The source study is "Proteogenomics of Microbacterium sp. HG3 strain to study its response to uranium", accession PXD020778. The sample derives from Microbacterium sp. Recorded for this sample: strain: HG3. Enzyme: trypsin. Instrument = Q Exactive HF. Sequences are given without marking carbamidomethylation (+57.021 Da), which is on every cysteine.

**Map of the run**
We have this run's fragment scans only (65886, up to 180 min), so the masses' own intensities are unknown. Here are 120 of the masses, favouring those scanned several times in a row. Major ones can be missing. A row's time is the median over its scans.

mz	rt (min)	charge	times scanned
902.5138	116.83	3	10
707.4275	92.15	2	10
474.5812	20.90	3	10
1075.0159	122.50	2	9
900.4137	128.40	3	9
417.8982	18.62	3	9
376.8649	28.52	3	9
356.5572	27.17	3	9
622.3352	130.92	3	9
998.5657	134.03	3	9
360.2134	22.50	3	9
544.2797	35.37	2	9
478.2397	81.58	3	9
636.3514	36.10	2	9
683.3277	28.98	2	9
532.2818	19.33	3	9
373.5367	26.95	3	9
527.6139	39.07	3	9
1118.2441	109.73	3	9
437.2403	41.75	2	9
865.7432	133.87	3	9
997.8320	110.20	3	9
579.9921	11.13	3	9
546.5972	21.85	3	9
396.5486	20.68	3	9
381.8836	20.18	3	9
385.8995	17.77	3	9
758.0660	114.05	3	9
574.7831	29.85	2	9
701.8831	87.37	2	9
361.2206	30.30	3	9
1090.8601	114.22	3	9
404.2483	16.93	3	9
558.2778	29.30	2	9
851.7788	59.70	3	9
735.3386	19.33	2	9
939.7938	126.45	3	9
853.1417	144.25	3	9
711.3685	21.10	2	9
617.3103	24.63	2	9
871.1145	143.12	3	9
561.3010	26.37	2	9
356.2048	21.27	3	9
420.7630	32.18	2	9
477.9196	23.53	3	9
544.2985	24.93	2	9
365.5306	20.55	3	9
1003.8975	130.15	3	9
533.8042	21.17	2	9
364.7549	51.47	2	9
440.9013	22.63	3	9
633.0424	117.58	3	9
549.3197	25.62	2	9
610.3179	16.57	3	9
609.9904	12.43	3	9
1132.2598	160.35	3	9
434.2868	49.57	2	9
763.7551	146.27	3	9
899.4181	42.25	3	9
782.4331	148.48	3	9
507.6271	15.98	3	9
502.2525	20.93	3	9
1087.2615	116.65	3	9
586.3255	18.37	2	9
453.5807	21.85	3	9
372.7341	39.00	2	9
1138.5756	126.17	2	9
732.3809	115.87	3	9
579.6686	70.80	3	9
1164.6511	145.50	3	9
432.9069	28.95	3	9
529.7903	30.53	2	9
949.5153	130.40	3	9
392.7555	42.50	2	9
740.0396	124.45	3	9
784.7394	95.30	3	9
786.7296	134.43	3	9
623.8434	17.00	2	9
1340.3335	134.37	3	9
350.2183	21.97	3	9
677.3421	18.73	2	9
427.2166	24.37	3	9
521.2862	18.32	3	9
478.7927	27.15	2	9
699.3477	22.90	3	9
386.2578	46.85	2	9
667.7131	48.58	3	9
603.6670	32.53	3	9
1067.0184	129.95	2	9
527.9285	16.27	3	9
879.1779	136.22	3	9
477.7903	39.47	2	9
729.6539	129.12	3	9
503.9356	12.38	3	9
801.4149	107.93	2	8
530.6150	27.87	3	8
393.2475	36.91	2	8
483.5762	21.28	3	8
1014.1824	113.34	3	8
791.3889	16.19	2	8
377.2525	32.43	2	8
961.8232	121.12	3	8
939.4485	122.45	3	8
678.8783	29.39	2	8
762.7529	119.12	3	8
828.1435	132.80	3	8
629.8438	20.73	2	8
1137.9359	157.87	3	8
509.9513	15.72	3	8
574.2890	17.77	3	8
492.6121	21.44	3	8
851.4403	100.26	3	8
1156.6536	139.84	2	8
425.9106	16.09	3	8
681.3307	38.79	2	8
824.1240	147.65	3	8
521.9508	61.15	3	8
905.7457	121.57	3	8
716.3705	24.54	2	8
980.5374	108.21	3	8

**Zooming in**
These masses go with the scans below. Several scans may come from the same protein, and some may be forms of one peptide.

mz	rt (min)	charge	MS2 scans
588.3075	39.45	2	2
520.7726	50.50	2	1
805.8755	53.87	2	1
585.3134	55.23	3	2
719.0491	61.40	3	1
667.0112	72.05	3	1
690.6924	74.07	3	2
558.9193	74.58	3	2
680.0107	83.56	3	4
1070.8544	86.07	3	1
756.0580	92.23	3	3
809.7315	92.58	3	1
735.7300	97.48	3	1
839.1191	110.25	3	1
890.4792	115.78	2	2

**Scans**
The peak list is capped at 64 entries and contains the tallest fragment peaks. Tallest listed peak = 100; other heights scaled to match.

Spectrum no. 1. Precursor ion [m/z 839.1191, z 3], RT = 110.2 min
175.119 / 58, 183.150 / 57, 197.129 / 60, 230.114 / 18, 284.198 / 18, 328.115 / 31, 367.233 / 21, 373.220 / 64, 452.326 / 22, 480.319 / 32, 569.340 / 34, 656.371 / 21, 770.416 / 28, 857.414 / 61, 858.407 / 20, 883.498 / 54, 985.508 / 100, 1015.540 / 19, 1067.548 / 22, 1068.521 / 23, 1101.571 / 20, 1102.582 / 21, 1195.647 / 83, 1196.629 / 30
Peptide: none found
A peptide near this m/z would explain some peaks: MAKPVIVATQMLESMINSPVPTR [z=3] - y1 175.119, y3 373.220, y5 569.340, y6 656.371, y7 770.416, y8 883.498, y10 1101.571

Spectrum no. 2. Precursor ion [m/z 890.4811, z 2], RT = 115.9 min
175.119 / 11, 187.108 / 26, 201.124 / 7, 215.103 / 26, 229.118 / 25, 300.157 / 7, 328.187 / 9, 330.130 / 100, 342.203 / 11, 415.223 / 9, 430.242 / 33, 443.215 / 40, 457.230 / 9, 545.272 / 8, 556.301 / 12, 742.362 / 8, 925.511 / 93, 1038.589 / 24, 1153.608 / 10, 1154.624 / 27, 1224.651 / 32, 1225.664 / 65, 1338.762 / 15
Peptide: DVDLLADIPLAVDGTPR
Probability: 0.99
Runners-up: n/a
Labelled peaks:
m/z 175.119: y1
m/z 187.108: a2
m/z 201.124: DL-CO internal
m/z 215.103: b2
m/z 229.118: DL internal
m/z 300.157: LAD internal
m/z 328.187: VDL internal
m/z 330.130: b3
m/z 342.203: DLL internal
m/z 415.223: a4
m/z 430.242: y4
m/z 443.215: b4
m/z 545.272: y5
m/z 556.301: b5
m/z 742.362: b7
m/z 925.511: y9
m/z 1038.589: y10
m/z 1224.651: y12

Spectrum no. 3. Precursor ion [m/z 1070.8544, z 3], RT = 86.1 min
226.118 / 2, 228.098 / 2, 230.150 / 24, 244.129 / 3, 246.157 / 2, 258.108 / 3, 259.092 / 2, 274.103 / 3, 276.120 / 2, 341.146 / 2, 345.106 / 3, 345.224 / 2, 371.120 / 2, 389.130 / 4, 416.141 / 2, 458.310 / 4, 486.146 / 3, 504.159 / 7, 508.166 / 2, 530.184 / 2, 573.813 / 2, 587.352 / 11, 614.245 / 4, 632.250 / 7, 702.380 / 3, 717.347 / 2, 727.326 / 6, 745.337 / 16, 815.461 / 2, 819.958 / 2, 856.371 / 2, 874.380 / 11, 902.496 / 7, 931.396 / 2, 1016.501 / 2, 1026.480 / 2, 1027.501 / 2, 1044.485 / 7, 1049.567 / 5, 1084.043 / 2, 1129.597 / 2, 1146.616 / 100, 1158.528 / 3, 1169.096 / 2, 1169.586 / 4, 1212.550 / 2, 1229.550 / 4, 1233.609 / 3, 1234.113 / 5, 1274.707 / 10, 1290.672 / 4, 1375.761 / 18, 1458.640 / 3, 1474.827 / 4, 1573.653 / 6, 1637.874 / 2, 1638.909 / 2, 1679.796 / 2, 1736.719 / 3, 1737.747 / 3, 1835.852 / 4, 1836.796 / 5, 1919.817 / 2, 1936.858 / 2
Peptide: DGTDDKIEGLNAGGDDYVTKPFSLDEIVAR
Probability: 0.99
Runners-up: n/a
Labelled peaks:
m/z 230.150: TK internal
m/z 244.129: DK internal
m/z 246.157: y2
m/z 274.103: b3
m/z 345.106: GGDD internal
m/z 345.224: y3
m/z 371.120: b4-H2O
m/z 389.130: b4
m/z 458.310: y4
m/z 486.146: b5-H2O
m/z 504.159: b5
m/z 573.813: y10²⁺
m/z 587.352: y5
m/z 614.245: b6-H2O
m/z 632.250: b6
m/z 702.380: y6
m/z 717.347: a7
m/z 727.326: b7-H2O
m/z 745.337: b7
m/z 815.461: y7
m/z 856.371: b8-H2O
m/z 874.380: b8
m/z 902.496: y8
m/z 931.396: b9
m/z 1026.480: b10-H2O
m/z 1044.485: b10
m/z 1049.567: y9
m/z 1084.043: y20²⁺
m/z 1129.597: y10-NH3
m/z 1146.616: y10
m/z 1158.528: b11
m/z 1169.096: y22²⁺
m/z 1212.550: b12-NH3
m/z 1229.550: b12
m/z 1233.609: y23²⁺
m/z 1234.113: y23²⁺+i
m/z 1274.707: y11
m/z 1375.761: y12
m/z 1458.640: b15
m/z 1474.827: y13
m/z 1573.653: b16
m/z 1637.874: y14
m/z 1736.719: b17
m/z 1919.817: b19-NH3
m/z 1936.858: b19

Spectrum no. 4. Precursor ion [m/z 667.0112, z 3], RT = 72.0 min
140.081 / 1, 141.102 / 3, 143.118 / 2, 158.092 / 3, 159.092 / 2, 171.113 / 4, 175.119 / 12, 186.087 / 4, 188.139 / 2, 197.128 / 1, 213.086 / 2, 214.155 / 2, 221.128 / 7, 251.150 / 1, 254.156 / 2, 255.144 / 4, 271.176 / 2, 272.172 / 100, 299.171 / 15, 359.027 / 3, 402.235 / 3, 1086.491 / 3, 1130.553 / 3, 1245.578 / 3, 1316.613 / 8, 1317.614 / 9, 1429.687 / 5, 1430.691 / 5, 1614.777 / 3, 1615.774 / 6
Peptide: IGQIADFERDGSLLPDPR
Probability: 0.60
Runners-up: n/a
Labelled peaks:
m/z 143.118: a2
m/z 158.092: y1-NH3
m/z 171.113: b2
m/z 175.119: y1
m/z 186.087: GQ internal
m/z 213.086: PD internal
m/z 255.144: y2-NH3
m/z 271.176: a3
m/z 272.172: y2
m/z 299.171: b3

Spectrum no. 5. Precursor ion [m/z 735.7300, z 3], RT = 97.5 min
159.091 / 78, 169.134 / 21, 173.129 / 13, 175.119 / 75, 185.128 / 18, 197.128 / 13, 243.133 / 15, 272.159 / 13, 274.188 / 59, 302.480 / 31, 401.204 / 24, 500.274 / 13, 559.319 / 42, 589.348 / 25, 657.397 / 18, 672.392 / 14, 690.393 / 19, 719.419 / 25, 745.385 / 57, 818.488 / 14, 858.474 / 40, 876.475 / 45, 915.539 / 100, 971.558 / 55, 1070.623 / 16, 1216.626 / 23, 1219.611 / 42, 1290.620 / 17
Peptide: RAYVVTWIDDAPVGVFLQR
Probability: 0.99
Runners-up: n/a
Labelled peaks:
m/z 159.091: W immonium
m/z 169.134: PV-CO internal
m/z 175.119: y1
m/z 197.128: PV internal
m/z 589.348: b5
m/z 690.393: b6
m/z 719.419: y6
m/z 818.488: y7
m/z 876.475: b7
m/z 915.539: y8
m/z 1216.626: y11
m/z 1219.611: b10

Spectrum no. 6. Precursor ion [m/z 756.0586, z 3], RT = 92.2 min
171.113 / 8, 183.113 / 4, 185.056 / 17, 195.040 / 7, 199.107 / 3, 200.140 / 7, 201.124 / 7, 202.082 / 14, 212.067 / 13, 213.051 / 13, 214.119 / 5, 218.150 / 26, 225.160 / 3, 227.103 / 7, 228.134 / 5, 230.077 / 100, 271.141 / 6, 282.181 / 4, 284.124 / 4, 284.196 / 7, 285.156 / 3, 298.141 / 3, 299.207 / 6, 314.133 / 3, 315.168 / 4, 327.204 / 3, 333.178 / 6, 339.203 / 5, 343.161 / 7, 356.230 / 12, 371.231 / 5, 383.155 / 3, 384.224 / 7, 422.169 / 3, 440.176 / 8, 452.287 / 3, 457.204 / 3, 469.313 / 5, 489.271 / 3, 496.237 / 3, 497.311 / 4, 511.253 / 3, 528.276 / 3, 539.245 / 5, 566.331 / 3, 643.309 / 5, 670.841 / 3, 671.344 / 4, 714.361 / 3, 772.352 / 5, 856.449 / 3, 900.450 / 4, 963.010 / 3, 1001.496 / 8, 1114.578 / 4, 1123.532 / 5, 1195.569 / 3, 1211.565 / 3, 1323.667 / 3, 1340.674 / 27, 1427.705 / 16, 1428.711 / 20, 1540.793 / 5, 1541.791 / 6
Peptide: DNIGGVGLLSPELTKEFYDAK
Probability: 0.99
Runners-up: n/a
Labelled peaks:
m/z 171.113: IG internal
m/z 199.107: PE-CO internal
m/z 200.140: y2-H2O
m/z 201.124: y2-NH3
m/z 202.082: a2
m/z 212.067: b2-H2O
m/z 213.051: b2-NH3
m/z 214.119: GGV internal
m/z 218.150: y2
m/z 227.103: PE internal
m/z 228.134: NI internal
m/z 230.077: b2
m/z 271.141: GGVG internal
m/z 284.196: GLL internal
m/z 285.156: NIG internal
m/z 314.133: SPE internal
m/z 315.168: a3
m/z 327.204: IGGV internal
m/z 333.178: y3
m/z 343.161: b3
m/z 371.231: GLLS internal
m/z 383.155: b4-NH3
m/z 440.176: b5-NH3
m/z 457.204: b5
m/z 496.237: y4
m/z 539.245: b6-NH3
m/z 643.309: y5
m/z 670.841: y11²⁺
m/z 671.344: y11²⁺+i
m/z 714.361: y12²⁺
m/z 772.352: y6
m/z 900.450: y7
m/z 1001.496: y8
m/z 1114.578: y9
m/z 1340.674: y11
m/z 1427.705: y12
m/z 1428.711: y12+i
m/z 1540.793: y13
m/z 1541.791: y13+i

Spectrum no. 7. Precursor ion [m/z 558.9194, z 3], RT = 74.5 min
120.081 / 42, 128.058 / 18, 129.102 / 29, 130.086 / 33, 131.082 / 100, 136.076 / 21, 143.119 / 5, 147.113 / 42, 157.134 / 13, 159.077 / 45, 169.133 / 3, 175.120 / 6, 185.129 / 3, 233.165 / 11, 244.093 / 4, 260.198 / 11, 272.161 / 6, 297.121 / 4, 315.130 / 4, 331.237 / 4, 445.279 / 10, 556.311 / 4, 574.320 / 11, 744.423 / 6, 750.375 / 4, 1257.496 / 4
Peptide: unassigned

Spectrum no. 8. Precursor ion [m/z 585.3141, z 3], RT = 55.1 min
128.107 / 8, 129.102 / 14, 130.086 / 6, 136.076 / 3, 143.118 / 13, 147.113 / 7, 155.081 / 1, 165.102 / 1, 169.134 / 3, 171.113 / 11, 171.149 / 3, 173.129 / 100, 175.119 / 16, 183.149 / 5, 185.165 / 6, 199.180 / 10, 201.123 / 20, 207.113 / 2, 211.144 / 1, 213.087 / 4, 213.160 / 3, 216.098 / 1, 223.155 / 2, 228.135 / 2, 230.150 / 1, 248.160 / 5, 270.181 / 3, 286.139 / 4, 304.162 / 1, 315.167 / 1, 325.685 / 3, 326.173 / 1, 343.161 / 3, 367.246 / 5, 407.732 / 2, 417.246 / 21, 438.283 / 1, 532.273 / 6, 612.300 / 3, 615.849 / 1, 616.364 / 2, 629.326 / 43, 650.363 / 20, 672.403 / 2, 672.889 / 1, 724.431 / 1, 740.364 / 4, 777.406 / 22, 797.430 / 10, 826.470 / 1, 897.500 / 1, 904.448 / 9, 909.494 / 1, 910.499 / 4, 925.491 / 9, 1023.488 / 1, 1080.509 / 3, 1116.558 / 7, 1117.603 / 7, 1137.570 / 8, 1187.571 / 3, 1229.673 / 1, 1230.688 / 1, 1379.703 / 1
Peptide: TVPLRAPDFQPDLER
Probability: 0.99
Runners-up: n/a
Labelled peaks:
m/z 173.129: a2
m/z 175.119: y1
m/z 183.149: PL-CO internal
m/z 201.123: b2
m/z 211.144: PL internal
m/z 213.087: PD internal
m/z 270.181: a3
m/z 304.162: y2
m/z 315.167: y5²⁺
m/z 326.173: PDL internal
m/z 367.246: PLR internal
m/z 417.246: y3
m/z 438.283: PLRA internal
m/z 532.273: y4
m/z 612.300: y5-NH3
m/z 629.326: y5
m/z 650.363: PLRAPD internal
m/z 740.364: y6-NH3
m/z 777.406: y13²⁺
m/z 904.448: y7
m/z 1187.571: y10

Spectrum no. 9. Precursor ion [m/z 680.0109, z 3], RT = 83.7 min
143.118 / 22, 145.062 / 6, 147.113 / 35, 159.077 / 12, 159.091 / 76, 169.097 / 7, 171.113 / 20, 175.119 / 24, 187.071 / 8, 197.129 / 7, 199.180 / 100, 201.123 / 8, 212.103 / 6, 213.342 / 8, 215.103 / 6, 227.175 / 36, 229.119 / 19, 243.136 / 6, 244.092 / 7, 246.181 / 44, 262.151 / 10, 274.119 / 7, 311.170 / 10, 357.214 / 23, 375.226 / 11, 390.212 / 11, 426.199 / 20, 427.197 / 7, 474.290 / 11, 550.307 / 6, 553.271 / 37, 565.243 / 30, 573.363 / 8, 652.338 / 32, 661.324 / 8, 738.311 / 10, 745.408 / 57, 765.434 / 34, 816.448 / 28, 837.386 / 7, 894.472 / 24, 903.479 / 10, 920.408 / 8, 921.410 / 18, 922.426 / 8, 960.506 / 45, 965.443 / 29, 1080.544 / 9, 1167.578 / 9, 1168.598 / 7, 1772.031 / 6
Peptide: not identified

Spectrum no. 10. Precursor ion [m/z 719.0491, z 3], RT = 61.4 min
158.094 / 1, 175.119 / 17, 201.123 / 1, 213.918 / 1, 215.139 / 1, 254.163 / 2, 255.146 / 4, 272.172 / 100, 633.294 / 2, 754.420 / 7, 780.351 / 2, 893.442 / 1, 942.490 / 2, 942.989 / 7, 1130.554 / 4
Peptide: RIGQIADFERDGSLLPDPR
Probability: 0.60
Runners-up: n/a
Labelled peaks:
m/z 158.094: y1-NH3
m/z 175.119: y1
m/z 201.123: SL internal
m/z 254.163: y2-H2O
m/z 255.146: y2-NH3
m/z 272.172: y2
m/z 754.420: b7
m/z 942.490: b17²⁺

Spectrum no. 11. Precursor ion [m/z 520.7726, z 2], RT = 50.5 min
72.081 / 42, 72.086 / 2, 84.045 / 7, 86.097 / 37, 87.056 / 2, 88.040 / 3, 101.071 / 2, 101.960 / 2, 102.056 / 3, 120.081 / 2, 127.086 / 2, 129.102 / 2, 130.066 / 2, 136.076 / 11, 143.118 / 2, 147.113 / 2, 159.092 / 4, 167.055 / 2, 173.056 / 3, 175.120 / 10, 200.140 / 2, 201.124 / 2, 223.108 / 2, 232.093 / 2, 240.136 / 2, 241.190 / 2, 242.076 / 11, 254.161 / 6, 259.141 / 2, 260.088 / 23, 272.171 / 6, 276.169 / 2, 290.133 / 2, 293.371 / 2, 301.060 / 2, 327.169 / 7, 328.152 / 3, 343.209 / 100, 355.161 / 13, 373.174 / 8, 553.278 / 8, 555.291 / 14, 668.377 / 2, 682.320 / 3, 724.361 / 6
Peptide: DGSLLPDPRA
Probability: 0.99
Runners-up: n/a
Labelled peaks:
m/z 86.097: L/I immonium
m/z 88.040: a1
m/z 173.056: b2
m/z 201.124: SL internal
m/z 232.093: a3
m/z 242.076: b3-H2O
m/z 254.161: PR internal
m/z 260.088: b3
m/z 343.209: y3
m/z 355.161: b4-H2O
m/z 373.174: b4
m/z 555.291: y5
m/z 668.377: y6

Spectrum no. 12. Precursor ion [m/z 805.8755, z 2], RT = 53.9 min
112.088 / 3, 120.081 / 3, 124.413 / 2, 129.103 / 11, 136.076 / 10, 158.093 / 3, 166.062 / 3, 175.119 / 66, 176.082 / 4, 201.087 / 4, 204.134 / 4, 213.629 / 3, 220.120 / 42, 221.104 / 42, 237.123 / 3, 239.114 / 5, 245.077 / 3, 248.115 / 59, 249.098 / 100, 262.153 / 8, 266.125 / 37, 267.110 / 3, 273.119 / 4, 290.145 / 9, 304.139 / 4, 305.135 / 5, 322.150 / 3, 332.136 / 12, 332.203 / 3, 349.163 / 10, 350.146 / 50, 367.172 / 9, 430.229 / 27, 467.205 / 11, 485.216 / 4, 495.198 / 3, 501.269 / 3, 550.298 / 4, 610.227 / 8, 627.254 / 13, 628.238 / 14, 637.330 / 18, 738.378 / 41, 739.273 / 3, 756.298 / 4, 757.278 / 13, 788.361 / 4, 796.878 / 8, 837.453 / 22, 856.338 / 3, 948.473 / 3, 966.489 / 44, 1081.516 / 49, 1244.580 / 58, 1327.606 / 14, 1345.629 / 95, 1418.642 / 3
Peptide: QHTYDEVTSFIDR
Probability: 0.99
Runners-up: n/a
Labelled peaks:
m/z 112.088: R-NH3 immonium
m/z 120.081: F immonium
m/z 136.076: Y immonium
m/z 158.093: y1-NH3
m/z 175.119: y1
m/z 221.104: HT-H2O internal
m/z 239.114: HT internal
m/z 245.077: DE internal
m/z 248.115: b2-H2O
m/z 249.098: b2-NH3
m/z 266.125: b2
m/z 273.119: y2-NH3
m/z 290.145: y2
m/z 349.163: b3-H2O
m/z 350.146: b3-NH3
m/z 367.172: b3
m/z 550.298: y4
m/z 627.254: b5-H2O
m/z 628.238: b5-NH3
m/z 637.330: y5
m/z 738.378: y6
m/z 756.298: b6-H2O
m/z 757.278: b6-NH3
m/z 796.878: precursor-H2O²⁺
m/z 837.453: y7
m/z 948.473: y8-H2O
m/z 966.489: y8
m/z 1081.516: y9
m/z 1244.580: y10
m/z 1327.606: y11-H2O
m/z 1345.629: y11

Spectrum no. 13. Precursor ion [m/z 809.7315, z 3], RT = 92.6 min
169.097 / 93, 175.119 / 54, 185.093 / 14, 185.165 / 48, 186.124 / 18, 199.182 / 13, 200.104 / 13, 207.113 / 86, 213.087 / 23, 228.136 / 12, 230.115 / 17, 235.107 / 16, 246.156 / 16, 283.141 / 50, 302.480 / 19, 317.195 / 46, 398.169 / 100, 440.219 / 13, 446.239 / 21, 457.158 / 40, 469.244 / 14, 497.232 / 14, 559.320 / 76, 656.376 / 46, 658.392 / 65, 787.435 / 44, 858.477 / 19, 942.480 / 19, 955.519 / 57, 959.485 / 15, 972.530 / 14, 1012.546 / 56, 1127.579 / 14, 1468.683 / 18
Peptide: TGAINLGQGFPDEDGPAEVLEAAR
Probability: 0.99
Runners-up: n/a
Labelled peaks:
m/z 169.097: PA internal
m/z 175.119: y1
m/z 185.093: PD-CO internal
m/z 213.087: PD internal
m/z 228.136: IN internal
m/z 230.115: b3
m/z 246.156: y2
m/z 317.195: y3
m/z 440.219: b5-NH3
m/z 446.239: y4
m/z 457.158: PDED internal
m/z 559.320: y5
m/z 658.392: y6
m/z 787.435: y7
m/z 858.477: y8
m/z 942.480: b10-NH3
m/z 955.519: y9
m/z 959.485: b10
m/z 1012.546: y10
m/z 1127.579: y11
m/z 1468.683: y14

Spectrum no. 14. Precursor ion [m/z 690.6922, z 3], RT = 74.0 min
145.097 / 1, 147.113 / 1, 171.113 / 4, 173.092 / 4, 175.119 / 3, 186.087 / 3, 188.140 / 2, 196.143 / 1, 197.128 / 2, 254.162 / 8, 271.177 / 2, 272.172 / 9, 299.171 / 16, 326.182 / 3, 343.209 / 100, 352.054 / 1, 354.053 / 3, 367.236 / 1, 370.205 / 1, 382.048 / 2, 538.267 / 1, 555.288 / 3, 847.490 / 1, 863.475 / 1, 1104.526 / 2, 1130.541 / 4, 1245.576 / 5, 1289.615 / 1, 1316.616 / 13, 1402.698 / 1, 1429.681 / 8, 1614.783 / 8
Relative to scan 11, the neutral mass is about 1029.52 Da heavier. The peaks in common include scan 11's y3 and y5. Moved by the same mass: scan 11's b3 to 1289.615 (b12 here), b4 to 1402.698 (b13 here).
Peptide: IGQIADFERDGSLLPDPRA
Probability: 0.90
Runners-up: n/a
Labelled peaks:
m/z 171.113: b2
m/z 186.087: GQ internal
m/z 254.162: PR internal
m/z 271.177: a3
m/z 299.171: b3
m/z 326.182: y3-NH3
m/z 343.209: y3
m/z 538.267: y5-NH3
m/z 555.288: y5
m/z 1289.615: b12
m/z 1402.698: b13

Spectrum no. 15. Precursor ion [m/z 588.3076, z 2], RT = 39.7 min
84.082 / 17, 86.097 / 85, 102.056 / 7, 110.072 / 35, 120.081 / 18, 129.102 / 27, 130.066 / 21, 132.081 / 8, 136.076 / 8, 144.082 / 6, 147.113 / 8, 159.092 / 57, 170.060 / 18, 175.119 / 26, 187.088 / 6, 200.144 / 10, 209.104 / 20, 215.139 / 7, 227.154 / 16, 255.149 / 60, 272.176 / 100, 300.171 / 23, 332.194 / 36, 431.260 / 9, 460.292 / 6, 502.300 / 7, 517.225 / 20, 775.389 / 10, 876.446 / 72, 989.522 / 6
Peptide: WLTGTDAVAGGK
Probability: 0.99
Runners-up: n/a
Labelled peaks:
m/z 84.082: K-NH3 immonium
m/z 86.097: L/I immonium
m/z 129.102: y1-H2O
m/z 147.113: y1
m/z 159.092: W immonium
m/z 215.139: LT internal
m/z 272.176: a2
m/z 300.171: b2
m/z 332.194: y4
m/z 431.260: y5
m/z 502.300: y6
m/z 775.389: y9
m/z 876.446: y10
m/z 989.522: y11

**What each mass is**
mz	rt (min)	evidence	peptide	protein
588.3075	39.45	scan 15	WLTGTDAVAGGK	-
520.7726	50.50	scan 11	DGSLLPDPRA	Ribose-5-phosphate isomerase (A0ACD4B1J0)
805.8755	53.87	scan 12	QHTYDEVTSFIDR	Ribose-5-phosphate isomerase (A0ACD4B1J0)
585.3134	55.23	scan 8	TVPLRAPDFQPDLER	Aminotransferase (A0A4Y4B7R7)
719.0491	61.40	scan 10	RIGQIADFERDGSLLPDPR (uncertain)	Ribose-5-phosphate isomerase (A0ACD4B1J0), if the peptide is right
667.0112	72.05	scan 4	IGQIADFERDGSLLPDPR (uncertain)	Ribose-5-phosphate isomerase (A0ACD4B1J0), if the peptide is right
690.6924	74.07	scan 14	IGQIADFERDGSLLPDPRA	Ribose-5-phosphate isomerase (A0ACD4B1J0)
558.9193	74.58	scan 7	unlabelled	-
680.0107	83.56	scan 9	unlabelled	-
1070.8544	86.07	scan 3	DGTDDKIEGLNAGGDDYVTKPFSLDEIVAR	Response regulator transcription factor (A0ACD4B3V8)
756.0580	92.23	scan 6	DNIGGVGLLSPELTKEFYDAK	-
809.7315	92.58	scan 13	TGAINLGQGFPDEDGPAEVLEAAR	Aminotransferase (A0A4Y4B7R7)
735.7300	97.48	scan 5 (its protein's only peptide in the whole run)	RAYVVTWIDDAPVGVFLQR	FBP domain-containing protein (A0ACD4B4Y0) (rests on one peptide)
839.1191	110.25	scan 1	unlabelled	-
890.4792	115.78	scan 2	DVDLLADIPLAVDGTPR	-

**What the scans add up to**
- Scans 8 and 13: 2 peptides of Aminotransferase (MLI01_17240, A0A4Y4B7R7, Microbacterium maritypicum). These scans cover residues 50-73 and 162-176 of its 411 residues.
- Scans 11, 12 and 14: 3 peptides of Ribose-5-phosphate isomerase (NMQ05_09360, A0ACD4B1J0, Microbacterium maritypicum). These scans cover residues 115-127 and 143-161 of its 161 residues. Scans 4 and 10 may belong here too.